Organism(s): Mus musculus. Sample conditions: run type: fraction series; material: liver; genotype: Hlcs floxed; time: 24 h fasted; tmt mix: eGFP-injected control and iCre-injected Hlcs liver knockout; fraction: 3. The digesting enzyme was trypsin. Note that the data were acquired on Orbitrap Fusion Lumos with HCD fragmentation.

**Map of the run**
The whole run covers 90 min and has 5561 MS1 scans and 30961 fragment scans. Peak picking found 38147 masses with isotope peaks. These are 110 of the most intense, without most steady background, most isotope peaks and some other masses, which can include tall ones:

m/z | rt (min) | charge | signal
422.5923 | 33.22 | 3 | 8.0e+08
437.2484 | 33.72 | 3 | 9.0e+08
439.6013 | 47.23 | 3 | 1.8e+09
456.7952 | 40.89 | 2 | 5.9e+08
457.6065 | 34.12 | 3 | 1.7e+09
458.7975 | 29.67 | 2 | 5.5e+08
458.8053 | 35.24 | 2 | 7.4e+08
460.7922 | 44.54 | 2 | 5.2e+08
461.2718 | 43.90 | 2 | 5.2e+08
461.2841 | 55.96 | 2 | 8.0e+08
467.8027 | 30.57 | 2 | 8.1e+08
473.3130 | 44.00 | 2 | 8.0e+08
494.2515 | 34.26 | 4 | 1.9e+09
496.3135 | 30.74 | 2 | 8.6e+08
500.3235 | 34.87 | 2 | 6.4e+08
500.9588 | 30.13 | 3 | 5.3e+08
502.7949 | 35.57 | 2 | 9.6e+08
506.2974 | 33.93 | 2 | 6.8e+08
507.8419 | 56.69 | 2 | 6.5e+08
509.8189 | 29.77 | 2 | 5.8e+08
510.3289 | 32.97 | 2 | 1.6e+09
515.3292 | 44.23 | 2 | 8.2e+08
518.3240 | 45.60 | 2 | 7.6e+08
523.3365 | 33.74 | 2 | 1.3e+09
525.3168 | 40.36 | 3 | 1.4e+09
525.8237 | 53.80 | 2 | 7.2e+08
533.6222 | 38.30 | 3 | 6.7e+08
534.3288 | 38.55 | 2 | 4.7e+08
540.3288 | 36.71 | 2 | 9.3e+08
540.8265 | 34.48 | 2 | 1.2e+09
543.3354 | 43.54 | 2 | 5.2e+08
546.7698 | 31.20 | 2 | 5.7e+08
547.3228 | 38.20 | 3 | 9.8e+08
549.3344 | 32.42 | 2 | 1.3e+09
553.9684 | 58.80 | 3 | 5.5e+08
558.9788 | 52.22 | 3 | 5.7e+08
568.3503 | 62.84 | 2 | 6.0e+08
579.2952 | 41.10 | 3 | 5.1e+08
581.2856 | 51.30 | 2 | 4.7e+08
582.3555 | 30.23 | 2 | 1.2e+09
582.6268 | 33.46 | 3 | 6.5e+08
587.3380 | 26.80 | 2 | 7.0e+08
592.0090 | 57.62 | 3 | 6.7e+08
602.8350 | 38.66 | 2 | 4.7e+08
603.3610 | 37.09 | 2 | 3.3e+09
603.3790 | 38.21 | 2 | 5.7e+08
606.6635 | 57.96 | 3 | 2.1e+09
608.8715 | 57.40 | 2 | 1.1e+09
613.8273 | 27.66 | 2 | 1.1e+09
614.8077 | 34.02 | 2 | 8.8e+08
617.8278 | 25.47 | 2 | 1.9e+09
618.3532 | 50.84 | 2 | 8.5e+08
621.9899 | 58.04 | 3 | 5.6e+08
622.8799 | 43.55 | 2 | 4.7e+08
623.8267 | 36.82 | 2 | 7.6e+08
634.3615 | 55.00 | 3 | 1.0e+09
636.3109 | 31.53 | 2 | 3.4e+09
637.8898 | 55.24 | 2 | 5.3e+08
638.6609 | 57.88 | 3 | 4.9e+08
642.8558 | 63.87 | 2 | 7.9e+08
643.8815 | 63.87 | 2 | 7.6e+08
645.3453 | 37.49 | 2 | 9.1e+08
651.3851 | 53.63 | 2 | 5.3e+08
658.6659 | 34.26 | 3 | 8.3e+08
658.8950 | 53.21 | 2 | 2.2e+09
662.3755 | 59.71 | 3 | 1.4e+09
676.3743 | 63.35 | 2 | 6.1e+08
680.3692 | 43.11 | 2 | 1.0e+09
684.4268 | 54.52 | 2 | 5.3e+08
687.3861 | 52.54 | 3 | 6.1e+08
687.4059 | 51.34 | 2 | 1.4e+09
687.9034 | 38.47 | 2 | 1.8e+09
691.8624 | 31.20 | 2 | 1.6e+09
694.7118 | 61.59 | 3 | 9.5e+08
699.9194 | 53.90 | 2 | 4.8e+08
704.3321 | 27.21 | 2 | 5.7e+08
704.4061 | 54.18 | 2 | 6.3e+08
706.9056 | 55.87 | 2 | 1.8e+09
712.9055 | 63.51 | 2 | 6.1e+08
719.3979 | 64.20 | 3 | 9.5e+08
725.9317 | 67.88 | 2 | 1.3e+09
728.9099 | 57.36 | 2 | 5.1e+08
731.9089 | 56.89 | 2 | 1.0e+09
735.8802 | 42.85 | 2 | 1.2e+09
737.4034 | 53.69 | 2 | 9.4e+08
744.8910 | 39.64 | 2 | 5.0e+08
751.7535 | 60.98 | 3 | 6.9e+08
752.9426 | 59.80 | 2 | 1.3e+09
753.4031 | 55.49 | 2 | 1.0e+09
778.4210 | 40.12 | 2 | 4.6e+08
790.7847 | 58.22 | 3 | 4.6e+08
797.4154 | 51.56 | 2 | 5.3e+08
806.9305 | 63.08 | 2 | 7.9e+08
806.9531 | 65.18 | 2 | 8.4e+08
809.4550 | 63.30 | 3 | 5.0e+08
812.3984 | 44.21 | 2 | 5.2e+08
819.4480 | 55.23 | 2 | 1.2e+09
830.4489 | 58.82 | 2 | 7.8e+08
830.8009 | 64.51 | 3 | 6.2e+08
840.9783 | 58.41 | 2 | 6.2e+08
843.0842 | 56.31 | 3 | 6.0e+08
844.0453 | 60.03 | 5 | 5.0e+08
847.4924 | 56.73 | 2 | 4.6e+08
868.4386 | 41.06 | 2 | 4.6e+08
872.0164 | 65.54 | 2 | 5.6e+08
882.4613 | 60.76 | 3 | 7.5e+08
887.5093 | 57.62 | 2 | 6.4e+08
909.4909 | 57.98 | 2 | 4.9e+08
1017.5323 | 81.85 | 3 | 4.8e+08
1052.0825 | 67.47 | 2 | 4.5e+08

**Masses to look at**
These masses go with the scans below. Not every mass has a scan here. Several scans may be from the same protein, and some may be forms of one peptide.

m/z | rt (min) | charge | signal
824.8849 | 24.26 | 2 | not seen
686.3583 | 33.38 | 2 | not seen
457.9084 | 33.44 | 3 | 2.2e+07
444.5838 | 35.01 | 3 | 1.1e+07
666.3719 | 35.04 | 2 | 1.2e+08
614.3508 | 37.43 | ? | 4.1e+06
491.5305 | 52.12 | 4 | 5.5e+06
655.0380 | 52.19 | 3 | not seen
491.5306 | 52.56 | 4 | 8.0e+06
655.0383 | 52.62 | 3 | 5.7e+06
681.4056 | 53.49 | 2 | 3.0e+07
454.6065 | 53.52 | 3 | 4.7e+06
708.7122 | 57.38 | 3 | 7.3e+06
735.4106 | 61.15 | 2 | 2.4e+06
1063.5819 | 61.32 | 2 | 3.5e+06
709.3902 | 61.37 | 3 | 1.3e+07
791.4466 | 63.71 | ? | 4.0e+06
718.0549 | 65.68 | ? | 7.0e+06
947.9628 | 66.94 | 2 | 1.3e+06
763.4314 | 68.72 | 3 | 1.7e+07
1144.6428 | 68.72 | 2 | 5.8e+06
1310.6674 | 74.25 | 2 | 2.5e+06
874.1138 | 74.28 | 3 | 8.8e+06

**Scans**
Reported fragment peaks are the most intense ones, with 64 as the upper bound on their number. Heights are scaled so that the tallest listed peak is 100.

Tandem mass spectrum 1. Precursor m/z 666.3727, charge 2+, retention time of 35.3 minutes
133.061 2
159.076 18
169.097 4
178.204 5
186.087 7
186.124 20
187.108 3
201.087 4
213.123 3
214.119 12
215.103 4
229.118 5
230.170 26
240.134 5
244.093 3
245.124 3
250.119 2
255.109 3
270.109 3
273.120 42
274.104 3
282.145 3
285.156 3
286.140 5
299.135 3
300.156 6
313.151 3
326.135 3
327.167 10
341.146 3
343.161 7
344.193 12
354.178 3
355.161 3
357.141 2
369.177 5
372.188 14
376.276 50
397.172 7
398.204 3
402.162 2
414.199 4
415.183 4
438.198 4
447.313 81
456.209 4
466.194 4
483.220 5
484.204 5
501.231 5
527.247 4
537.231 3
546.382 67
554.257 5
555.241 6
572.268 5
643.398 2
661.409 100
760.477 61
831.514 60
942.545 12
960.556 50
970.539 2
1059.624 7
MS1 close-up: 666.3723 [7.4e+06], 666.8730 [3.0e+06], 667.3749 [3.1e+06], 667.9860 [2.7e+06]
Proposed peptide: SANVEAVDVAK[+229.1629], confident, 99%
Protein: Glycine dehydrogenase (decarboxylating), mitochondrial (Gldc, Q91W43)
Peak identities: 376.28 [y(1)] | 447.31 [y(2)] | 546.38 [y(3)] | 661.41 [y(4)] | 760.48 [y(5)] | 831.51 [y(6)] | 960.56 [y(7)] | 1059.62 [y(8)] | 159.08 [b(2)] | 273.12 [b(3)] | 372.19 [b(4)] | 501.23 [b(5)] | 572.27 [b(6)] | 643.40 [y(4)-18] | 942.55 [y(7)-18] | 255.11 [b(3)-18] | 354.18 [b(4)-18] | 355.16 [b(4)-17] | 483.22 [b(5)-18] | 484.20 [b(5)-17] | 554.26 [b(6)-18] | 555.24 [b(6)-17] | 245.12 [a(3)] | 344.19 [a(4)] | 186.09 [internal-AN] | 186.12 [internal-NV-28] | 187.11 [internal-VD-28] | 201.09 [internal-EA] | 214.12 [internal-NV] | 215.10 [internal-VD] | 229.12 [internal-VE] | 282.15 [internal-VEA-18] | 285.16 [internal-ANV] | 286.14 [internal-AVD] | 300.16 [internal-VEA] | 343.16 [internal-NVE] | 414.20 [internal-ANVE] | 415.18 [internal-EAVD] | 230.17 [whole tag]

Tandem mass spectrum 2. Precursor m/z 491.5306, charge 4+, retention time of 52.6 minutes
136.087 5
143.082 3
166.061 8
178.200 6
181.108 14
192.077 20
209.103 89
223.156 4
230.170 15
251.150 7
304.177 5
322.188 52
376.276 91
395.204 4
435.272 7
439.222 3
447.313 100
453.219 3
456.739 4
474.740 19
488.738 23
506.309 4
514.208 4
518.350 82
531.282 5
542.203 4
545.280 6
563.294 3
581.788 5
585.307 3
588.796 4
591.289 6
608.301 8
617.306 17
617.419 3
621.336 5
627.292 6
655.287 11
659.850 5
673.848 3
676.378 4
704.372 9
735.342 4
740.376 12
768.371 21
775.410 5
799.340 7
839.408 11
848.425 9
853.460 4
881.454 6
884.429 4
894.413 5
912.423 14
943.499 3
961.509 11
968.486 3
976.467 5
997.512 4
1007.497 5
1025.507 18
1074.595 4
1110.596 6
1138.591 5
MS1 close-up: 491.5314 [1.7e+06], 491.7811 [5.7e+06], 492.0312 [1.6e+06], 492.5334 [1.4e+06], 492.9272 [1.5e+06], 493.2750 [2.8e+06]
Proposed peptide: AHLLADM[+15.9949]AHISGLVAAK[+229.1629], confident, 99%
Protein: Serine hydroxymethyltransferase, mitochondrial (Shmt2, Q9CZN7)
Peak identities: 376.28 [y(1)] | 447.31 [y(2)] | 518.35 [y(3)] | 617.42 [y(4)] | 209.10 [b(2)] | 322.19 [b(3)] | 435.27 [b(4)] | 506.31 [b(5)] | 621.34 [b(6)] | 768.37 [b(7)] | 839.41 [b(8)] | 976.47 [b(9)] | 488.74 [b(9)^2+] | 545.28 [b(10)^2+] | 588.80 [b(11)^2+] | 617.31 [b(12)^2+] | 673.85 [b(13)^2+] | 304.18 [b(3)-18] | 704.37 [b(7)-64] | 775.41 [b(8)-64] | 608.30 [b(12)-18^2+] | 181.11 [a(2)] | 740.38 [a(7)] | 143.08 [internal-AA] | 223.16 [internal-HL-28] | 251.15 [internal-HL] | 395.20 [internal-HISG] | 230.17 [whole tag]

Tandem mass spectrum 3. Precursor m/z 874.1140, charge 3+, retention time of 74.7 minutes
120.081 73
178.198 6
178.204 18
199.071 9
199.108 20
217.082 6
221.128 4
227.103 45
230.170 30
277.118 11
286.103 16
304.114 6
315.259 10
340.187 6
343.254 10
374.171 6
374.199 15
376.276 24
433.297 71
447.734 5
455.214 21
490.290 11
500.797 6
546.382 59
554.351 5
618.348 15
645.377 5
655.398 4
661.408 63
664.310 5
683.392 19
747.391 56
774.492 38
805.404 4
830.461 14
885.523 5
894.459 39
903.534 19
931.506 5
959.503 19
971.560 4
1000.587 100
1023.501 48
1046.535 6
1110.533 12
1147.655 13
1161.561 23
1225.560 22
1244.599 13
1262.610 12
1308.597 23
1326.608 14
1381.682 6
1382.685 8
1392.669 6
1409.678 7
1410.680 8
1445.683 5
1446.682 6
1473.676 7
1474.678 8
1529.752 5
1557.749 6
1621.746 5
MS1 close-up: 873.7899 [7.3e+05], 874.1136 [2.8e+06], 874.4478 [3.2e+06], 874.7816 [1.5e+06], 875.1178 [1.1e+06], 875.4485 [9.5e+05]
Proposed peptide: [+229.1629]-IM[+15.9949]QEFESDTFFPEIDLGK[+229.1629], confident, 99%
Protein: Dihydrofolate reductase (Dhfr, P00375)
Peak identities: 376.28 [y(1)] | 433.30 [y(2)] | 546.38 [y(3)] | 661.41 [y(4)] | 774.49 [y(5)] | 903.53 [y(6)] | 1000.59 [y(7)] | 500.80 [y(7)^2+] | 1147.66 [y(8)] | 343.25 [b(1)] | 490.29 [b(2)] | 618.35 [b(3)] | 747.39 [b(4)] | 894.46 [b(5)] | 1023.50 [b(6)] | 1110.53 [b(7)] | 1225.56 [b(8)] | 1326.61 [b(9)] | 1473.68 [b(10)] | 885.52 [y(6)-18] | 554.35 [b(3)-64] | 683.39 [b(4)-64] | 830.46 [b(5)-64] | 959.50 [b(6)-64] | 1046.54 [b(7)-64] | 1161.56 [b(8)-64] | 1262.61 [b(9)-64] | 1308.60 [b(9)-18] | 1409.68 [b(10)-64] | 315.26 [a(1)] | 1445.68 [a(10)] | 199.07 [internal-ES-18] | 199.11 [internal-PE-28] | 217.08 [internal-ES] | 227.10 [internal-PE] | 277.12 [internal-EF] | 286.10 [internal-SDT-18] | 304.11 [internal-SDT] | 340.19 [internal-PEI] | 374.17 [internal-FPE] | 455.21 [internal-PEID] | 120.08 [immonium F] | 230.17 [whole tag] | 1410.68 [b(10)-64 M+1] | 1446.68 [a(10) M+1] | 1474.68 [b(10) M+1]

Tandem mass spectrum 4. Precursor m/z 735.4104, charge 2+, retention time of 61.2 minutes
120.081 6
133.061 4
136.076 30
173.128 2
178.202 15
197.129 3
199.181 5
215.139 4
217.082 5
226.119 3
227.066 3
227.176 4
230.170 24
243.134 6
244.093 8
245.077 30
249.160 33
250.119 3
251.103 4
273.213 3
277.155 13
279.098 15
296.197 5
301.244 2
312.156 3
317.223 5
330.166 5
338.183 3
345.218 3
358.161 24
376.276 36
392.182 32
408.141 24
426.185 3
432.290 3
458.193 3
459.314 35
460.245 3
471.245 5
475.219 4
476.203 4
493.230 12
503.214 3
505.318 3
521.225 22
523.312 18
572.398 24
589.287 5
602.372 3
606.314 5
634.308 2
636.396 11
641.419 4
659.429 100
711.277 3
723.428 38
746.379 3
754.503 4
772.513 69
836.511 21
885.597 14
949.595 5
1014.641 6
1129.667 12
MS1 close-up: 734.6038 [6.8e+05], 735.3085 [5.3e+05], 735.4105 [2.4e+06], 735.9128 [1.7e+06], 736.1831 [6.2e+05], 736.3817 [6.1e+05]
Proposed peptide: LYDEIISLM[+15.9949]K[+229.1629], confident, 99%
Protein: Lysosomal acid lipase/cholesteryl ester hydrolase (Lipa, Q9Z0M5)
Peak identities: 376.28 [y(1)] | 523.31 [y(2)] | 636.40 [y(3)] | 723.43 [y(4)] | 836.51 [y(5)] | 949.60 [y(6)] | 277.16 [b(2)] | 392.18 [b(3)] | 521.23 [b(4)] | 634.31 [b(5)] | 459.31 [y(2)-64] | 572.40 [y(3)-64] | 659.43 [y(4)-64] | 772.51 [y(5)-64] | 885.60 [y(6)-64] | 1014.64 [y(7)-64] | 1129.67 [y(8)-64] | 503.21 [b(4)-18] | 249.16 [a(2)] | 493.23 [a(4)] | 606.31 [a(5)] | 358.16 [internal-DEI] | 408.14 [internal-YDE] | 471.25 [internal-DEII] | 136.08 [immonium Y] | 230.17 [whole tag]

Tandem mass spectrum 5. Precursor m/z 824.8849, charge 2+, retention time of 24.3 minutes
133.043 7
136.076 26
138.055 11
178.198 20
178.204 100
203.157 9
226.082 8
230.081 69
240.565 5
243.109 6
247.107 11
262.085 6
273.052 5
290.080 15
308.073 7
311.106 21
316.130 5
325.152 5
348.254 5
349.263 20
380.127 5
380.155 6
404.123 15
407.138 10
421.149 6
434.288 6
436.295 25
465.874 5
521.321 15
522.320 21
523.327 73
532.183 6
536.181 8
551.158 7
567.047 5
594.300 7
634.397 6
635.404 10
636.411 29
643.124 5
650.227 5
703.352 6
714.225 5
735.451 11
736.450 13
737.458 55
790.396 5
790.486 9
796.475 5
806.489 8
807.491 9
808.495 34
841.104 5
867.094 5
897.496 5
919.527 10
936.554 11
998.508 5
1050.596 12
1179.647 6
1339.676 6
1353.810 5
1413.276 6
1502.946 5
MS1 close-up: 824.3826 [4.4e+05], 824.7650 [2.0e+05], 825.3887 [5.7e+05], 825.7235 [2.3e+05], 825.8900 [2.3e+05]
Proposed peptide: none found

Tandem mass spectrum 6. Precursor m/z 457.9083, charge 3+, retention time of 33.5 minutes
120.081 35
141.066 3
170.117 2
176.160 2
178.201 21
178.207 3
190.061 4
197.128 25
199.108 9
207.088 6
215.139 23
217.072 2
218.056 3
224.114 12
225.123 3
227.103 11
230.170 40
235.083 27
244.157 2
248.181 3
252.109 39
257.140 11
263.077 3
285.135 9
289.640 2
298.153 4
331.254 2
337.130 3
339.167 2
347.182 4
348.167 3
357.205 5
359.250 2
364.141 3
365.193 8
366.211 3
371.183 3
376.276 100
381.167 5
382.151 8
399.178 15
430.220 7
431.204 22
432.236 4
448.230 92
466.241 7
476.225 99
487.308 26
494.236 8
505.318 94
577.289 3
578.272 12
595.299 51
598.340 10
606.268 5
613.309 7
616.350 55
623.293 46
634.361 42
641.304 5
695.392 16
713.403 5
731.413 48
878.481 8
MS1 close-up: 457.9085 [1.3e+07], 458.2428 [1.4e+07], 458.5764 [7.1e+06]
Proposed peptide: ELNHFPEEK[+229.1629], confident, 99%
Protein: Ferrochelatase, mitochondrial (Fech, P22315)
Peak identities: 376.28 [y(1)] | 505.32 [y(2)] | 634.36 [y(3)] | 731.41 [y(4)] | 366.21 [y(4)^2+] | 878.48 [y(5)] | 494.24 [b(4)] | 641.30 [b(5)] | 359.25 [y(1)-17] | 487.31 [y(2)-18] | 244.16 [y(2)-18^2+] | 616.35 [y(3)-18] | 713.40 [y(4)-18] | 357.21 [y(4)-18^2+] | 225.12 [b(2)-18] | 339.17 [b(3)-18] | 476.23 [b(4)-18] | 623.29 [b(5)-18] | 215.14 [a(2)] | 466.24 [a(4)] | 613.31 [a(5)] | 199.11 [internal-PE-28] | 224.11 [internal-NH-28] | 227.10 [internal-PE] | 252.11 [internal-NH] | 257.14 [internal-HF-28] | 285.14 [internal-HF] | 365.19 [internal-LNH] | 399.18 [internal-NHF] | 120.08 [immonium F] | 230.17 [whole tag]

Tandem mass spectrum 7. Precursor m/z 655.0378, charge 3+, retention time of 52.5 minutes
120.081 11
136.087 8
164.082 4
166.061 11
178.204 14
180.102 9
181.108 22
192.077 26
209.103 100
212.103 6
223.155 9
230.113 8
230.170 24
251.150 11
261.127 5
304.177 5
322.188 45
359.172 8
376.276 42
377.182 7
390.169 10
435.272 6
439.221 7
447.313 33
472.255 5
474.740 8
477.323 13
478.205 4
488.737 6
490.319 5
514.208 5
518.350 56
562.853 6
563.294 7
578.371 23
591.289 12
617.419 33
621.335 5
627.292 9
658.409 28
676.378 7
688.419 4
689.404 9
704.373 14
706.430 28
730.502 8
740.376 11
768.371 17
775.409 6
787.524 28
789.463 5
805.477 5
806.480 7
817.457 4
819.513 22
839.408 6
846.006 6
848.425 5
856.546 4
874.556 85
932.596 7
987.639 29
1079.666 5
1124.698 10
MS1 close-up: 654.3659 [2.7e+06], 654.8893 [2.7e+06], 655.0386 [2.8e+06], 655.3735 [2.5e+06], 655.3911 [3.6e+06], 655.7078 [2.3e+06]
Same neutral mass as scan 2, at another charge and at about the same time. Shared peaks include scan 2's b(6), b(7), b(8), b(9)^2+, y(1), y(2), y(3) and y(4).
Proposed peptide: AHLLADM[+15.9949]AHISGLVAAK[+229.1629], confident, 99%
Protein: Serine hydroxymethyltransferase, mitochondrial (Shmt2, Q9CZN7)
Peak identities: 376.28 [y(1)] | 447.31 [y(2)] | 518.35 [y(3)] | 617.42 [y(4)] | 730.50 [y(5)] | 787.52 [y(6)] | 874.56 [y(7)] | 987.64 [y(8)] | 1124.70 [y(9)] | 562.85 [y(9)^2+] | 209.10 [b(2)] | 322.19 [b(3)] | 435.27 [b(4)] | 621.34 [b(6)] | 768.37 [b(7)] | 839.41 [b(8)] | 488.74 [b(9)^2+] | 856.55 [y(7)-18] | 304.18 [b(3)-18] | 704.37 [b(7)-64] | 775.41 [b(8)-64] | 181.11 [a(2)] | 740.38 [a(7)] | 223.16 [internal-HL-28] | 251.15 [internal-HL] | 230.17 [whole tag]

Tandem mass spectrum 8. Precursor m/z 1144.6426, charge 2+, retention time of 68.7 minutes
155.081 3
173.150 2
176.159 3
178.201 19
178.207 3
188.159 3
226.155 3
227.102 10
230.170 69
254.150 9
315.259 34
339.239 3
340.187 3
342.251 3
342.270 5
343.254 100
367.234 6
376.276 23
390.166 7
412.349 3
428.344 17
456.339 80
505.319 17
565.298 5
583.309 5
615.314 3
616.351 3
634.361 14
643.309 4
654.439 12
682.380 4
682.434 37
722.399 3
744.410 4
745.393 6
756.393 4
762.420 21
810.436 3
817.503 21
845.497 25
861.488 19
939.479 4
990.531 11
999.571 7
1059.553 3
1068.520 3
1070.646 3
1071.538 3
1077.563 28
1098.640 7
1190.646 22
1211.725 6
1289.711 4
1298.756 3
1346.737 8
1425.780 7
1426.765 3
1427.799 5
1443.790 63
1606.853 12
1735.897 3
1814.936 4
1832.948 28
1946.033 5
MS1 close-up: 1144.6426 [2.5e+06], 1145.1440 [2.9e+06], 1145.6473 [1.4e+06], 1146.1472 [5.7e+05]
Proposed peptide: [+229.1629]-LLPEYPGVLSEVQEEK[+229.1629], confident, 99%
Protein: Dihydrofolate reductase (Dhfr, P00375)
Peak identities: 376.28 [y(1)] | 505.32 [y(2)] | 634.36 [y(3)] | 762.42 [y(4)] | 861.49 [y(5)] | 990.53 [y(6)] | 1077.56 [y(7)] | 1190.65 [y(8)] | 1289.71 [y(9)] | 1346.74 [y(10)] | 1443.79 [y(11)] | 722.40 [y(11)^2+] | 1606.85 [y(12)] | 1735.90 [y(13)] | 1832.95 [y(14)] | 1946.03 [y(15)] | 343.25 [b(1)] | 456.34 [b(2)] | 682.43 [b(4)] | 845.50 [b(5)] | 999.57 [b(7)] | 1098.64 [b(8)] | 1211.73 [b(9)] | 1298.76 [b(10)] | 1427.80 [b(11)] | 616.35 [y(3)-18] | 744.41 [y(4)-18] | 745.39 [y(4)-17] | 1059.55 [y(7)-18] | 1425.78 [y(11)-18] | 1426.77 [y(11)-17] | 1814.94 [y(14)-18] | 315.26 [a(1)] | 428.34 [a(2)] | 654.44 [a(4)] | 817.50 [a(5)] | 1070.65 [a(8)] | 155.08 [internal-PG] | 227.10 [internal-PE] | 254.15 [internal-PGV] | 340.19 [internal-LPE] | 367.23 [internal-PGVL] | 390.17 [internal-PEY] | 583.31 [internal-PGVLSE] | 643.31 [internal-PEYPGV] | 230.17 [whole tag]

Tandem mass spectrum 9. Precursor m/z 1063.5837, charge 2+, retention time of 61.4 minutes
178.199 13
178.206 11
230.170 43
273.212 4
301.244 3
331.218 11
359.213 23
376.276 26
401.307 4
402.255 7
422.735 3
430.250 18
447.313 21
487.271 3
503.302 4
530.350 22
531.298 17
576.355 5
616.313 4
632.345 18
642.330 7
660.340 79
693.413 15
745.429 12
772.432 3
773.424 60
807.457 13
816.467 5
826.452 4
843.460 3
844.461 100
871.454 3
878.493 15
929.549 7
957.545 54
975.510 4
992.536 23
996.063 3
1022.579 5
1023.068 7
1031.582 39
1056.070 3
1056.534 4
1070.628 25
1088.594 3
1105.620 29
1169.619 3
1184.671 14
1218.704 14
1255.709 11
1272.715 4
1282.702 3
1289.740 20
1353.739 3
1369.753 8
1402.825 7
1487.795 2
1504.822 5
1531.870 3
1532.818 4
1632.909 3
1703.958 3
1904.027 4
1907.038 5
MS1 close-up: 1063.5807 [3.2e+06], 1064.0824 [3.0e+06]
Proposed peptide: [+229.1629]-EATEIAILNANYM[+15.9949]AK[+229.1629], confident, 99%
Protein: Glycine dehydrogenase (decarboxylating), mitochondrial (Gldc, Q91W43)
Peak identities: 376.28 [y(1)] | 447.31 [y(2)] | 871.45 [y(5)] | 1056.53 [y(7)] | 1169.62 [y(8)] | 1282.70 [y(9)] | 1353.74 [y(10)] | 359.21 [b(1)] | 430.25 [b(2)] | 531.30 [b(3)] | 660.34 [b(4)] | 773.42 [b(5)] | 844.46 [b(6)] | 957.55 [b(7)] | 1070.63 [b(8)] | 1184.67 [b(9)] | 1255.71 [b(10)] | 1369.75 [b(11)] | 1532.82 [b(12)] | 530.35 [y(3)-64] | 693.41 [y(4)-64] | 807.46 [y(5)-64] | 878.49 [y(6)-64] | 992.54 [y(7)-64] | 1105.62 [y(8)-64] | 1218.70 [y(9)-64] | 1289.74 [y(10)-64] | 1402.83 [y(11)-64] | 1531.87 [y(12)-64] | 1632.91 [y(13)-64] | 1703.96 [y(14)-64] | 642.33 [b(4)-18] | 826.45 [b(6)-18] | 331.22 [a(1)] | 402.26 [a(2)] | 503.30 [a(3)] | 632.35 [a(4)] | 745.43 [a(5)] | 816.47 [a(6)] | 929.55 [a(7)] | 1504.82 [a(12)] | 1031.58 [prec-64^2+] | 230.17 [whole tag]

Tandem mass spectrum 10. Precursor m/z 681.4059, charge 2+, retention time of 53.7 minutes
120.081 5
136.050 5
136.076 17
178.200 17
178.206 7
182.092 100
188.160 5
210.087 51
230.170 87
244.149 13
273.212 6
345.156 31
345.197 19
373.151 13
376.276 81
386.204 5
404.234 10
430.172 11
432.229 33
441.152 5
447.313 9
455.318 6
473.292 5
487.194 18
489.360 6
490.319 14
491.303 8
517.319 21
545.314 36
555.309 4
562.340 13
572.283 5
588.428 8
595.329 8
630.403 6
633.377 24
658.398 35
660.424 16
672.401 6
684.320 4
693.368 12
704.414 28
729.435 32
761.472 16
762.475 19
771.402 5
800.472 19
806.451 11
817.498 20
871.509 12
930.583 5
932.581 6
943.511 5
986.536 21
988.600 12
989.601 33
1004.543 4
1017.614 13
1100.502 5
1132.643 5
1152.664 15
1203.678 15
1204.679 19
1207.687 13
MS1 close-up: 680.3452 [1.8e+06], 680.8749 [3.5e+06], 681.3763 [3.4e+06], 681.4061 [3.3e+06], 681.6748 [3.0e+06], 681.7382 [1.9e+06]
Proposed peptide: [+229.1629]-DSILAAADK[+229.1629], confident, 99%
Protein: Kynurenine/alpha-aminoadipate aminotransferase, mitochondrial (Aadat, Q9WVM8)
Peak identities: 376.28 [y(1)] | 491.30 [y(2)] | 562.34 [y(3)] | 633.38 [y(4)] | 704.41 [y(5)] | 817.50 [y(6)] | 930.58 [y(7)] | 1017.61 [y(8)] | 345.20 [b(1)] | 432.23 [b(2)] | 545.31 [b(3)] | 658.40 [b(4)] | 729.44 [b(5)] | 800.47 [b(6)] | 871.51 [b(7)] | 986.54 [b(8)] | 473.29 [y(2)-18] | 404.23 [a(2)] | 517.32 [a(3)] | 630.40 [a(4)] | 672.40 [prec-18^2+] | 230.17 [whole tag]

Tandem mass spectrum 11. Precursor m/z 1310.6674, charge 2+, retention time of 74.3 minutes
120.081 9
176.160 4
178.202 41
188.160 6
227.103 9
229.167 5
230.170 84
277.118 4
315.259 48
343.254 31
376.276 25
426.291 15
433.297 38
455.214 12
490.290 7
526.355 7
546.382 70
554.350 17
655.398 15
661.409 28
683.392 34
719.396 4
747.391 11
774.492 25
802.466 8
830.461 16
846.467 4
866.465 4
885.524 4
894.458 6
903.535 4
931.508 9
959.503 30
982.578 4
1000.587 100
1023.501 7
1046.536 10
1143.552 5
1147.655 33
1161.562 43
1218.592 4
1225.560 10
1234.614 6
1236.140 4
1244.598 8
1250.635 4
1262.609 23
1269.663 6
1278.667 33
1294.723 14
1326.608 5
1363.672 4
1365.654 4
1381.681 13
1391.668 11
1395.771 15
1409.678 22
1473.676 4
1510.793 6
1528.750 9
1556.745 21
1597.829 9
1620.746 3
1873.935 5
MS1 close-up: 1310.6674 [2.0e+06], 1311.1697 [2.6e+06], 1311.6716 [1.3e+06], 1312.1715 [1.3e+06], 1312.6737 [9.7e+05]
Same neutral mass as scan 3, in a different charge state and at about the same time. The peaks in common include that scan's y(1), y(2), y(3), y(4), y(5), y(6), y(7) and y(8).
Proposed peptide: [+229.1629]-IM[+15.9949]QEFESDTFFPEIDLGK[+229.1629], confident, 99%
Protein: Dihydrofolate reductase (Dhfr, P00375)
Peak identities: 376.28 [y(1)] | 433.30 [y(2)] | 546.38 [y(3)] | 661.41 [y(4)] | 774.49 [y(5)] | 903.54 [y(6)] | 1000.59 [y(7)] | 1147.66 [y(8)] | 1294.72 [y(9)] | 1395.77 [y(10)] | 1510.79 [y(11)] | 1597.83 [y(12)] | 1873.94 [y(14)] | 343.25 [b(1)] | 490.29 [b(2)] | 747.39 [b(4)] | 894.46 [b(5)] | 1023.50 [b(6)] | 1225.56 [b(8)] | 1326.61 [b(9)] | 1473.68 [b(10)] | 1620.75 [b(11)] | 885.52 [y(6)-18] | 982.58 [y(7)-18] | 426.29 [b(2)-64] | 554.35 [b(3)-64] | 683.39 [b(4)-64] | 830.46 [b(5)-64] | 959.50 [b(6)-64] | 1046.54 [b(7)-64] | 1161.56 [b(8)-64] | 1262.61 [b(9)-64] | 1409.68 [b(10)-64] | 1556.75 [b(11)-64] | 315.26 [a(1)] | 719.40 [a(4)] | 866.47 [a(5)] | 1278.67 [prec-64^2+] | 227.10 [internal-PE] | 277.12 [internal-EF] | 455.21 [internal-PEID] | 120.08 [immonium F] | 230.17 [whole tag]

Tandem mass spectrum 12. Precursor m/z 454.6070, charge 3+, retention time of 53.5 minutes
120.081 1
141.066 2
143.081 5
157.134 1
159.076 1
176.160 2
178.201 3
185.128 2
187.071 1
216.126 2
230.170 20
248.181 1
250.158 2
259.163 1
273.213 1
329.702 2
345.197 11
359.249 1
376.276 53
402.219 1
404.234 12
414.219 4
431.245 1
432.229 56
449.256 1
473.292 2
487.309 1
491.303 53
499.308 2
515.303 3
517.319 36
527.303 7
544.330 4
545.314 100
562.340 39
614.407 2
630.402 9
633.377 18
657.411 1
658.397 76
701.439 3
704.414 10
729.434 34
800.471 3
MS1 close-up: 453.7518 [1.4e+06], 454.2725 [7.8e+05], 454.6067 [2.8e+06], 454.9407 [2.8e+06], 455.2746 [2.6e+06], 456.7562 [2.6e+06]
Same neutral mass as scan 10, at another charge and at about the same time. The peaks in common include scan 10's b(4), b(5), b(6), y(1), y(2), y(3), y(4) and y(5).
Proposed peptide: [+229.1629]-DSILAAADK[+229.1629], confident, 99%
Protein: Kynurenine/alpha-aminoadipate aminotransferase, mitochondrial (Aadat, Q9WVM8)
Peak identities: 376.28 [y(1)] | 491.30 [y(2)] | 562.34 [y(3)] | 633.38 [y(4)] | 704.41 [y(5)] | 345.20 [b(1)] | 432.23 [b(2)] | 545.31 [b(3)] | 658.40 [b(4)] | 729.43 [b(5)] | 800.47 [b(6)] | 359.25 [y(1)-17] | 473.29 [y(2)-18] | 544.33 [y(3)-18] | 414.22 [b(2)-18] | 527.30 [b(3)-18] | 404.23 [a(2)] | 517.32 [a(3)] | 630.40 [a(4)] | 701.44 [a(5)] | 143.08 [internal-AA] | 157.13 [internal-LA-28] | 159.08 [internal-AD-28] | 185.13 [internal-LA] | 187.07 [internal-AD] | 230.17 [whole tag]

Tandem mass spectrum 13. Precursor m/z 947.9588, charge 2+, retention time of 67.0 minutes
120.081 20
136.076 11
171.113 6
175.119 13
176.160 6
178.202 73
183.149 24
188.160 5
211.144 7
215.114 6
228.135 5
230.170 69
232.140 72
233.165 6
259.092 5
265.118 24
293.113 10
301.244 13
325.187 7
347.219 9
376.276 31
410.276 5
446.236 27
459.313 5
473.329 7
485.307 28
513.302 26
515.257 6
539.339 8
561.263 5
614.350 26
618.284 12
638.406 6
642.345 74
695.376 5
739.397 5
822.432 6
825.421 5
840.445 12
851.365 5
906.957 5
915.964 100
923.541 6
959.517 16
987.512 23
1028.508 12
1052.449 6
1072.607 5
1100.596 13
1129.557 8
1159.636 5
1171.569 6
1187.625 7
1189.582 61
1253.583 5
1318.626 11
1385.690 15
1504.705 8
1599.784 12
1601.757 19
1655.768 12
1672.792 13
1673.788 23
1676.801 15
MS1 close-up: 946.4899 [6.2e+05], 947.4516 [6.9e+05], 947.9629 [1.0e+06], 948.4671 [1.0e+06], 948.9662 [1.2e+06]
Proposed peptide: [+229.1629]-PWEPTFLSM[+15.9949]DVDGR, fairly confident, 90%
Protein: Kynurenine/alpha-aminoadipate aminotransferase, mitochondrial (Aadat, Q9WVM8)
Peak identities: 175.12 [y(1)] | 232.14 [y(2)] | 446.24 [y(4)] | 561.26 [y(5)] | 1253.58 [y(11)] | 513.30 [b(2)] | 642.35 [b(3)] | 739.40 [b(4)] | 840.45 [b(5)] | 987.51 [b(6)] | 1100.60 [b(7)] | 1187.63 [b(8)] | 215.11 [y(2)-17] | 1189.58 [y(11)-64] | 618.28 [y(11)-18^2+] | 1318.63 [y(12)-64] | 1504.71 [y(13)-64] | 822.43 [b(5)-18] | 1385.69 [b(10)-64] | 1599.78 [b(12)-64] | 485.31 [a(2)] | 614.35 [a(3)] | 959.52 [a(6)] | 1072.61 [a(7)] | 1159.64 [a(8)] | 915.96 [prec-64^2+] | 120.08 [immonium F] | 230.17 [whole tag]

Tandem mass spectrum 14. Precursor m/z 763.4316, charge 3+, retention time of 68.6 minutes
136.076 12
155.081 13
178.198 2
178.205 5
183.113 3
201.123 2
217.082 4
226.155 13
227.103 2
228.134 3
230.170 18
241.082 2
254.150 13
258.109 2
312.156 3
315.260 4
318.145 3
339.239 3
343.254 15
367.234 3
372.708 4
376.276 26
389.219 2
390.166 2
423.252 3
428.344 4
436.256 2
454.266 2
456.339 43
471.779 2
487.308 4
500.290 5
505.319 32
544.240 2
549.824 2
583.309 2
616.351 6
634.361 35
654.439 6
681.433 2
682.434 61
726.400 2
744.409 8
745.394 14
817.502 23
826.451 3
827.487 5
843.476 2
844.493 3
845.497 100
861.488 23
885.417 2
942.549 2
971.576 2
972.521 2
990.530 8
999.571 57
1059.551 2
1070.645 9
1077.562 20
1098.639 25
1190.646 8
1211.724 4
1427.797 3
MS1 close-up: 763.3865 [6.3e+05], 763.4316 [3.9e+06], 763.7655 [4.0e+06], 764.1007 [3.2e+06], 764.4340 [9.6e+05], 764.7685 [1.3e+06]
The same neutral mass as scan 8, at another charge and at about the same time. Recurring here: that scan's b(11), y(1), y(2), y(3), y(5), y(6), y(7) and y(8).
Proposed peptide: [+229.1629]-LLPEYPGVLSEVQEEK[+229.1629], confident, 99%
Protein: Dihydrofolate reductase (Dhfr, P00375)
Peak identities: 376.28 [y(1)] | 505.32 [y(2)] | 634.36 [y(3)] | 861.49 [y(5)] | 990.53 [y(6)] | 1077.56 [y(7)] | 1190.65 [y(8)] | 343.25 [b(1)] | 456.34 [b(2)] | 682.43 [b(4)] | 845.50 [b(5)] | 942.55 [b(6)] | 999.57 [b(7)] | 1098.64 [b(8)] | 1211.72 [b(9)] | 1427.80 [b(11)] | 487.31 [y(2)-18] | 616.35 [y(3)-18] | 744.41 [y(4)-18] | 745.39 [y(4)-17] | 372.71 [y(4)-18^2+] | 843.48 [y(5)-18] | 972.52 [y(6)-18] | 1059.55 [y(7)-18] | 827.49 [b(5)-18] | 315.26 [a(1)] | 428.34 [a(2)] | 654.44 [a(4)] | 817.50 [a(5)] | 971.58 [a(7)] | 1070.65 [a(8)] | 155.08 [internal-PG] | 183.11 [internal-LS-18] | 201.12 [internal-LS] | 217.08 [internal-SE] | 227.10 [internal-PE] | 228.13 [internal-VQ] | 254.15 [internal-PGV] | 258.11 [internal-QE] | 318.15 [internal-YPG] | 367.23 [internal-PGVL] | 390.17 [internal-PEY] | 454.27 [internal-PGVLS] | 544.24 [internal-PEYPG] | 583.31 [internal-PGVLSE] | 136.08 [immonium Y] | 230.17 [whole tag]

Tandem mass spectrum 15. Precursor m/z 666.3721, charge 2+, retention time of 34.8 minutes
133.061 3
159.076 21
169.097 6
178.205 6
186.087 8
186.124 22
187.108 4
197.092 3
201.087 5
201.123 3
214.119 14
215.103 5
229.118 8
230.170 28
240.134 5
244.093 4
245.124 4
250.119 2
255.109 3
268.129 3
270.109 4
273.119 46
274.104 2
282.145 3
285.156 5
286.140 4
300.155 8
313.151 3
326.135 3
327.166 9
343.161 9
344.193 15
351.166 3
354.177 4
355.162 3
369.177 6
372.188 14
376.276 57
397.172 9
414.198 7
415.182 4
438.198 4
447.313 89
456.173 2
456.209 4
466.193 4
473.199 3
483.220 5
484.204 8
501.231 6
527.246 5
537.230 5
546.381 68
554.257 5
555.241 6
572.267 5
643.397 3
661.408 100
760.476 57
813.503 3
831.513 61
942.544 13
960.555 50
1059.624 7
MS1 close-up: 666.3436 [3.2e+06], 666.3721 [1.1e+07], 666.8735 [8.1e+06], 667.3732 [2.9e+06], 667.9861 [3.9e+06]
Same precursor as scan 1. Shared peaks include scan 1's y(1), y(2), y(3), y(4), y(5), y(6), y(7) and y(8).
Proposed peptide: SANVEAVDVAK[+229.1629], confident, 99%
Protein: Glycine dehydrogenase (decarboxylating), mitochondrial (Gldc, Q91W43)
Peak identities: 376.28 [y(1)] | 447.31 [y(2)] | 546.38 [y(3)] | 661.41 [y(4)] | 760.48 [y(5)] | 831.51 [y(6)] | 960.56 [y(7)] | 1059.62 [y(8)] | 159.08 [b(2)] | 273.12 [b(3)] | 372.19 [b(4)] | 501.23 [b(5)] | 572.27 [b(6)] | 643.40 [y(4)-18] | 813.50 [y(6)-18] | 942.54 [y(7)-18] | 255.11 [b(3)-18] | 354.18 [b(4)-18] | 355.16 [b(4)-17] | 483.22 [b(5)-18] | 484.20 [b(5)-17] | 554.26 [b(6)-18] | 555.24 [b(6)-17] | 245.12 [a(3)] | 344.19 [a(4)] | 186.09 [internal-AN] | 186.12 [internal-NV-28] | 187.11 [internal-VD-28] | 201.09 [internal-EA] | 201.12 [internal-VE-28] | 214.12 [internal-NV] | 215.10 [internal-VD] | 229.12 [internal-VE] | 282.15 [internal-VEA-18] | 285.16 [internal-ANV] | 286.14 [internal-AVD] | 300.16 [internal-VEA] | 343.16 [internal-NVE] | 414.20 [internal-ANVE] | 415.18 [internal-EAVD] | 230.17 [whole tag]

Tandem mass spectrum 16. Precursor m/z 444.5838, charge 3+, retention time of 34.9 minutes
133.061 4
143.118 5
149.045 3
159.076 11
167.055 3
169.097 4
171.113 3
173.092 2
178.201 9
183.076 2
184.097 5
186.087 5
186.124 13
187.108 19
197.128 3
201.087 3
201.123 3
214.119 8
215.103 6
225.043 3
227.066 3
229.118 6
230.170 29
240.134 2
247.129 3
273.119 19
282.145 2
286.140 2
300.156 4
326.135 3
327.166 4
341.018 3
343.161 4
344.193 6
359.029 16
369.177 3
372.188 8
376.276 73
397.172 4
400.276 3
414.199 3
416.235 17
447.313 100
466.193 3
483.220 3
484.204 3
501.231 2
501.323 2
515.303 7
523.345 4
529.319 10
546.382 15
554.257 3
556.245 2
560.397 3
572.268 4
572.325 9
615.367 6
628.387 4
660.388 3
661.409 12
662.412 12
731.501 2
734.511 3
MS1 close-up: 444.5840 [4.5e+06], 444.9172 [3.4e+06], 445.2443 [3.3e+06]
The same neutral mass as scan 15, at another charge and at about the same time. Recurring here: scan 15's b(3), b(4), b(5), b(6), y(1), y(2), y(3) and y(4).
Proposed peptide: SANVEAVDVAK[+229.1629], confident, 99%
Protein: Glycine dehydrogenase (decarboxylating), mitochondrial (Gldc, Q91W43)
Peak identities: 376.28 [y(1)] | 447.31 [y(2)] | 546.38 [y(3)] | 661.41 [y(4)] | 159.08 [b(2)] | 273.12 [b(3)] | 372.19 [b(4)] | 501.23 [b(5)] | 572.27 [b(6)] | 483.22 [b(5)-18] | 484.20 [b(5)-17] | 554.26 [b(6)-18] | 344.19 [a(4)] | 143.12 [internal-AV-28] | 171.11 [internal-AV] | 173.09 [internal-EA-28] | 183.08 [internal-EA-18] | 186.09 [internal-AN] | 186.12 [internal-NV-28] | 187.11 [internal-VD-28] | 201.09 [internal-EA] | 201.12 [internal-VE-28] | 214.12 [internal-NV] | 215.10 [internal-VD] | 229.12 [internal-VE] | 282.15 [internal-VEA-18] | 286.14 [internal-AVD] | 300.16 [internal-VEA] | 343.16 [internal-NVE] | 414.20 [internal-ANVE] | 230.17 [whole tag]

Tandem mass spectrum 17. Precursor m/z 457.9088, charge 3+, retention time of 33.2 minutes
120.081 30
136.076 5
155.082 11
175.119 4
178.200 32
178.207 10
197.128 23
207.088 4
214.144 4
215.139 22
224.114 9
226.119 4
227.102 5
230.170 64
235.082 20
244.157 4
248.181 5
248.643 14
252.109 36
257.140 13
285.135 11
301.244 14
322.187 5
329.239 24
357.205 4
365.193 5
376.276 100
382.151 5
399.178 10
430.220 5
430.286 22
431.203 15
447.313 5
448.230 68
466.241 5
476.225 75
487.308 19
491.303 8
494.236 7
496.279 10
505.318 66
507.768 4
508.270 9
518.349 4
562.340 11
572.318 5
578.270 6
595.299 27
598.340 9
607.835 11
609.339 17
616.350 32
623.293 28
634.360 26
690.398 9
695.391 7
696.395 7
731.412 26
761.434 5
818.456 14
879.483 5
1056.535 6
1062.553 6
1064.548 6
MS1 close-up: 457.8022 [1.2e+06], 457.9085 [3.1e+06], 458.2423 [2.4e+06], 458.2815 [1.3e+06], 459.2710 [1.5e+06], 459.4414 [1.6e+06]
Same precursor as scan 6 and at about the same time. Shared peaks include that scan's b(4), y(1), y(2), y(3) and y(4).
Proposed peptide: ELNHFPEEK[+229.1629], confident, 99%
Protein: Ferrochelatase, mitochondrial (Fech, P22315)
Peak identities: 376.28 [y(1)] | 505.32 [y(2)] | 634.36 [y(3)] | 731.41 [y(4)] | 508.27 [y(6)^2+] | 494.24 [b(4)] | 487.31 [y(2)-18] | 244.16 [y(2)-18^2+] | 616.35 [y(3)-18] | 357.21 [y(4)-18^2+] | 476.23 [b(4)-18] | 623.29 [b(5)-18] | 215.14 [a(2)] | 466.24 [a(4)] | 224.11 [internal-NH-28] | 227.10 [internal-PE] | 252.11 [internal-NH] | 257.14 [internal-HF-28] | 285.14 [internal-HF] | 365.19 [internal-LNH] | 399.18 [internal-NHF] | 120.08 [immonium F] | 230.17 [whole tag]

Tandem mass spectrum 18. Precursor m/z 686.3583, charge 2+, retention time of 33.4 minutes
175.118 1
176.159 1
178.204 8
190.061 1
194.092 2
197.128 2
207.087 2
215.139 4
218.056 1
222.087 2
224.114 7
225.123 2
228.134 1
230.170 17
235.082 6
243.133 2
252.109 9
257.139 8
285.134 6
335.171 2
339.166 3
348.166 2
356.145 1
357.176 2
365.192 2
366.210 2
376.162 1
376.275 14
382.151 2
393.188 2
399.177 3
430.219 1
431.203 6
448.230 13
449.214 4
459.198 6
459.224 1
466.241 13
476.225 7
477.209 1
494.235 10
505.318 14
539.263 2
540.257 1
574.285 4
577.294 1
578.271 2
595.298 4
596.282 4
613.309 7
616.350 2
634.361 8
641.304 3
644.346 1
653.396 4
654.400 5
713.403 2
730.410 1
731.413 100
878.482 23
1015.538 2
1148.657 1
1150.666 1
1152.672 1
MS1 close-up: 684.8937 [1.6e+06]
The same neutral mass as scan 6, at another charge and at about the same time. Recurring here: that scan's b(4), b(5), y(1), y(2), y(3), y(4), y(4)^2+ and y(5).
Proposed peptide: ELNHFPEEK[+229.1629], confident, 99%
Protein: Ferrochelatase, mitochondrial (Fech, P22315)
Peak identities: 376.28 [y(1)] | 505.32 [y(2)] | 634.36 [y(3)] | 731.41 [y(4)] | 366.21 [y(4)^2+] | 878.48 [y(5)] | 1015.54 [y(6)] | 243.13 [b(2)] | 357.18 [b(3)] | 494.24 [b(4)] | 641.30 [b(5)] | 616.35 [y(3)-18] | 713.40 [y(4)-18] | 225.12 [b(2)-18] | 339.17 [b(3)-18] | 476.23 [b(4)-18] | 477.21 [b(4)-17] | 215.14 [a(2)] | 466.24 [a(4)] | 613.31 [a(5)] | 224.11 [internal-NH-28] | 228.13 [internal-LN] | 252.11 [internal-NH] | 257.14 [internal-HF-28] | 285.13 [internal-HF] | 356.15 [internal-PEE] | 365.19 [internal-LNH] | 399.18 [internal-NHF] | 230.17 [whole tag]

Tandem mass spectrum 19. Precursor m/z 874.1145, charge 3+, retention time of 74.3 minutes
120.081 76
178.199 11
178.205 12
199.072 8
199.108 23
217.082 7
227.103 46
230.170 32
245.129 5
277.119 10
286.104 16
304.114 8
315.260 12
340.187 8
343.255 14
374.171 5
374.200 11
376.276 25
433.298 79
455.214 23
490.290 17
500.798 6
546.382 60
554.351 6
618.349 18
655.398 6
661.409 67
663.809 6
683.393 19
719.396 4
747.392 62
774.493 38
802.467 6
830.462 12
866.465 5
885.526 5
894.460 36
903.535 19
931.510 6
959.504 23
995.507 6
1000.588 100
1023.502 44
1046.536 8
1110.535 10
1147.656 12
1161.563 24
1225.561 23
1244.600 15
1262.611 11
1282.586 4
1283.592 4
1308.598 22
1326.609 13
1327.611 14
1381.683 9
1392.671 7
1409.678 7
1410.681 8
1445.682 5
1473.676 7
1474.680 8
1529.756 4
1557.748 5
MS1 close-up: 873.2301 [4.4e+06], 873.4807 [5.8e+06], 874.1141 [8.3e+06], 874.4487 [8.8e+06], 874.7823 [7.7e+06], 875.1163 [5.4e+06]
Same neutral mass as scan 11, at another charge and at about the same time. Shared peaks include scan 11's y(1), y(2), y(3), y(4), y(5), y(6), y(7) and y(8).
Proposed peptide: [+229.1629]-IM[+15.9949]QEFESDTFFPEIDLGK[+229.1629], confident, 99%
Protein: Dihydrofolate reductase (Dhfr, P00375)
Peak identities: 376.28 [y(1)] | 433.30 [y(2)] | 546.38 [y(3)] | 661.41 [y(4)] | 774.49 [y(5)] | 903.54 [y(6)] | 1000.59 [y(7)] | 500.80 [y(7)^2+] | 1147.66 [y(8)] | 343.26 [b(1)] | 490.29 [b(2)] | 618.35 [b(3)] | 747.39 [b(4)] | 894.46 [b(5)] | 1023.50 [b(6)] | 1110.54 [b(7)] | 1225.56 [b(8)] | 1326.61 [b(9)] | 1473.68 [b(10)] | 885.53 [y(6)-18] | 554.35 [b(3)-64] | 683.39 [b(4)-64] | 830.46 [b(5)-64] | 959.50 [b(6)-64] | 1046.54 [b(7)-64] | 1161.56 [b(8)-64] | 1262.61 [b(9)-64] | 1308.60 [b(9)-18] | 1409.68 [b(10)-64] | 315.26 [a(1)] | 719.40 [a(4)] | 866.47 [a(5)] | 995.51 [a(6)] | 1445.68 [a(10)] | 199.07 [internal-ES-18] | 199.11 [internal-PE-28] | 217.08 [internal-ES] | 227.10 [internal-PE] | 245.13 [internal-FP] | 277.12 [internal-EF] | 286.10 [internal-SDT-18] | 304.11 [internal-SDT] | 340.19 [internal-PEI] | 374.17 [internal-FPE] | 455.21 [internal-PEID] | 120.08 [immonium F] | 230.17 [whole tag] | 1327.61 [b(9) M+1] | 1410.68 [b(10)-64 M+1] | 1474.68 [b(10) M+1]

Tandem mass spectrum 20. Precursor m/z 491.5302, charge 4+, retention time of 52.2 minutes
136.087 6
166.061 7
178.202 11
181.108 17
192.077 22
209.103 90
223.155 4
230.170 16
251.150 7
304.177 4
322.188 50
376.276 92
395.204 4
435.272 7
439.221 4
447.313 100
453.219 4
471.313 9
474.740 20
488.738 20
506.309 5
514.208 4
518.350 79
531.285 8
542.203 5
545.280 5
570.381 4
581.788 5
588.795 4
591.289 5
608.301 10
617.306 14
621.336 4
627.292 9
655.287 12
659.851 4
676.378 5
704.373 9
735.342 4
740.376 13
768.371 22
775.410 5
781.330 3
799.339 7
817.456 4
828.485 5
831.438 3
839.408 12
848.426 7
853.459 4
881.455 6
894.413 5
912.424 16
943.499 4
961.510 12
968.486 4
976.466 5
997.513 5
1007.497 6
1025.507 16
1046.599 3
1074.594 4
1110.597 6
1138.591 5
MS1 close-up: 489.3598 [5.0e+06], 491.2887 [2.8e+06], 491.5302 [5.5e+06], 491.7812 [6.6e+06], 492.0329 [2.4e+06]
Same neutral mass as scan 7, in a different charge state and at about the same time. Recurring here: scan 7's b(4), b(6), b(7), b(8), b(9)^2+, y(1), y(2) and y(3).
Proposed peptide: AHLLADM[+15.9949]AHISGLVAAK[+229.1629], confident, 99%
Protein: Serine hydroxymethyltransferase, mitochondrial (Shmt2, Q9CZN7)
Peak identities: 376.28 [y(1)] | 447.31 [y(2)] | 518.35 [y(3)] | 209.10 [b(2)] | 322.19 [b(3)] | 435.27 [b(4)] | 506.31 [b(5)] | 621.34 [b(6)] | 768.37 [b(7)] | 839.41 [b(8)] | 976.47 [b(9)] | 488.74 [b(9)^2+] | 545.28 [b(10)^2+] | 588.80 [b(11)^2+] | 617.31 [b(12)^2+] | 304.18 [b(3)-18] | 704.37 [b(7)-64] | 775.41 [b(8)-64] | 608.30 [b(12)-18^2+] | 181.11 [a(2)] | 740.38 [a(7)] | 223.16 [internal-HL-28] | 251.15 [internal-HL] | 395.20 [internal-HISG] | 230.17 [whole tag]

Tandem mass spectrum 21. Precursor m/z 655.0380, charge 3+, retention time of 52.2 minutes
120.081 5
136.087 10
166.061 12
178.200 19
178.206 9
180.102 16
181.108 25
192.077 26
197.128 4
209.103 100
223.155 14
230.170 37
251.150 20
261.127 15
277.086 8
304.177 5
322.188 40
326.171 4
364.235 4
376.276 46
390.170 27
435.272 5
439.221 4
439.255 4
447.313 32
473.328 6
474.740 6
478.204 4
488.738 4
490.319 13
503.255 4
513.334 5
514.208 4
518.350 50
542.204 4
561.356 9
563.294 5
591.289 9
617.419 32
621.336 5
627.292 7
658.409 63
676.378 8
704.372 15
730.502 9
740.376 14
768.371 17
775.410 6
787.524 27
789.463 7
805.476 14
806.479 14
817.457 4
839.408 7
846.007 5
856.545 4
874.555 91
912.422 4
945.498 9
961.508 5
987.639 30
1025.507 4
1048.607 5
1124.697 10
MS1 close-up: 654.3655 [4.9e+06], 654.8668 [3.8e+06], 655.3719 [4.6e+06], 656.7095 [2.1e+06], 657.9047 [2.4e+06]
Same neutral mass as scan 20, at another charge and at about the same time. Recurring here: that scan's b(4), b(6), b(7), b(8), b(9)^2+, y(1), y(2) and y(3).
Proposed peptide: AHLLADM[+15.9949]AHISGLVAAK[+229.1629], confident, 99%
Protein: Serine hydroxymethyltransferase, mitochondrial (Shmt2, Q9CZN7)
Peak identities: 376.28 [y(1)] | 447.31 [y(2)] | 518.35 [y(3)] | 617.42 [y(4)] | 730.50 [y(5)] | 787.52 [y(6)] | 874.56 [y(7)] | 987.64 [y(8)] | 1124.70 [y(9)] | 209.10 [b(2)] | 322.19 [b(3)] | 435.27 [b(4)] | 621.34 [b(6)] | 768.37 [b(7)] | 839.41 [b(8)] | 488.74 [b(9)^2+] | 856.55 [y(7)-18] | 304.18 [b(3)-18] | 704.37 [b(7)-64] | 775.41 [b(8)-64] | 181.11 [a(2)] | 740.38 [a(7)] | 223.16 [internal-HL-28] | 251.15 [internal-HL] | 364.24 [internal-HLL] | 230.17 [whole tag]

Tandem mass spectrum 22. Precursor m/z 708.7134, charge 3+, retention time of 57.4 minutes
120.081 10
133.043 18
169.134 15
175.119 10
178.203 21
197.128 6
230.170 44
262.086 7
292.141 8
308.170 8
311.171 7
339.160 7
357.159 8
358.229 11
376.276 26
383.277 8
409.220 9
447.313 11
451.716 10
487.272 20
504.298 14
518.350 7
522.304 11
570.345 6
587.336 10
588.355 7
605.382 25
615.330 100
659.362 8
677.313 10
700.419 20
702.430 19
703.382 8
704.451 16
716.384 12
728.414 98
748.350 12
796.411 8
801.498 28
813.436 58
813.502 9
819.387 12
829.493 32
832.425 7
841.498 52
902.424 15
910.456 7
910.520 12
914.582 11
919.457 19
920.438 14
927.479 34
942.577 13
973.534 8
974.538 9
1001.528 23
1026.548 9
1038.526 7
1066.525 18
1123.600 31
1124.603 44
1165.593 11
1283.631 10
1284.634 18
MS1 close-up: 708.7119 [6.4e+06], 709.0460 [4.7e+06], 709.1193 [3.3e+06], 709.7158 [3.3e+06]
Proposed peptide: [+229.1629]-QEQLIC[+57.0215]PVNPGHLSFR, confident, 99%
Protein: Carboxypeptidase N subunit 2 (Cpn2, Q9DBB9)
Peak identities: 175.12 [y(1)] | 409.22 [y(3)] | 522.30 [y(4)] | 659.36 [y(5)] | 716.38 [y(6)] | 813.44 [y(7)] | 927.48 [y(8)] | 1026.55 [y(9)] | 1123.60 [y(10)] | 1283.63 [y(11)] | 358.23 [b(1)] | 487.27 [b(2)] | 615.33 [b(3)] | 728.41 [b(4)] | 841.50 [b(5)] | 1001.53 [b(6)] | 504.30 [y(4)-18] | 796.41 [y(7)-17] | 910.46 [y(8)-17] | 587.34 [a(3)] | 700.42 [a(4)] | 813.50 [a(5)] | 973.53 [a(6)] | 169.13 [internal-PV-28] | 197.13 [internal-PV] | 292.14 [internal-PGH] | 308.17 [internal-GHL] | 311.17 [internal-PVN] | 357.16 [internal-C[+57.0215]PV] | 120.08 [immonium F] | 133.04 [immonium C(cam)] | 230.17 [whole tag] | 974.54 [a(6) M+1]

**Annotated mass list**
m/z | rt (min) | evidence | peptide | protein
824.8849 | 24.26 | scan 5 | unknown | -
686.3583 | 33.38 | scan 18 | ELNHFPEEK[+229.1629] | Fech
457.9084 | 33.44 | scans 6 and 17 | ELNHFPEEK[+229.1629] | Fech
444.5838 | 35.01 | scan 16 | SANVEAVDVAK[+229.1629] | Gldc
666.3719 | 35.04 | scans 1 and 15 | SANVEAVDVAK[+229.1629] | Gldc
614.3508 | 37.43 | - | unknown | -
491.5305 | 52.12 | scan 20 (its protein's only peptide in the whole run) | AHLLADM[+15.9949]AHISGLVAAK[+229.1629] | Shmt2 (rests on one peptide)
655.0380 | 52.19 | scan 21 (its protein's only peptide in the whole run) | AHLLADM[+15.9949]AHISGLVAAK[+229.1629] | Shmt2 (rests on one peptide)
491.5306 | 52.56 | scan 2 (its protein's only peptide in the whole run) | AHLLADM[+15.9949]AHISGLVAAK[+229.1629] | Shmt2 (rests on one peptide)
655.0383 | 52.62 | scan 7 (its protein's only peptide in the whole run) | AHLLADM[+15.9949]AHISGLVAAK[+229.1629] | Shmt2 (rests on one peptide)
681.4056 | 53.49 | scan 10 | [+229.1629]-DSILAAADK[+229.1629] | Aadat
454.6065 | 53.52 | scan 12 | [+229.1629]-DSILAAADK[+229.1629] | Aadat
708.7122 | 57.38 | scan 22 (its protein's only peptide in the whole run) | [+229.1629]-QEQLIC[+57.0215]PVNPGHLSFR | Cpn2 (rests on one peptide)
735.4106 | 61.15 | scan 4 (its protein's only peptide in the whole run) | LYDEIISLM[+15.9949]K[+229.1629] | Lipa (rests on one peptide)
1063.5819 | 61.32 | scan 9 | [+229.1629]-EATEIAILNANYM[+15.9949]AK[+229.1629] | Gldc
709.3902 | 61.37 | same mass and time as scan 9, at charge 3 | [+229.1629]-EATEIAILNANYM[+15.9949]AK[+229.1629] | Gldc
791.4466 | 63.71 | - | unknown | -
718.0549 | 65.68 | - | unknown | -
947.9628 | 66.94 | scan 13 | [+229.1629]-PWEPTFLSM[+15.9949]DVDGR | Aadat
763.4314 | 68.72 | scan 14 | [+229.1629]-LLPEYPGVLSEVQEEK[+229.1629] | Dhfr
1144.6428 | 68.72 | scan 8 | [+229.1629]-LLPEYPGVLSEVQEEK[+229.1629] | Dhfr
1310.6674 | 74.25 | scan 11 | [+229.1629]-IM[+15.9949]QEFESDTFFPEIDLGK[+229.1629] | Dhfr
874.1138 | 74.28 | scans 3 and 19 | [+229.1629]-IM[+15.9949]QEFESDTFFPEIDLGK[+229.1629] | Dhfr

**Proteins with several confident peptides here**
- Scans 1, 9, 15 and 16: 2 peptides of Glycine dehydrogenase (decarboxylating), mitochondrial (Gldc, Q91W43). These scans cover residues 833-847 and 878-888 of its 1025 residues.
- Scans 3, 8, 11, 14 and 19: 2 peptides of Dihydrofolate reductase (Dhfr, P00375). These scans cover residues 139-156 and 159-174 of its 187 residues.
- Scans 10, 12 and 13: 2 peptides of Kynurenine/alpha-aminoadipate aminotransferase, mitochondrial (Aadat, Q9WVM8). These scans cover residues 241-254 and 331-339 of its 425 residues.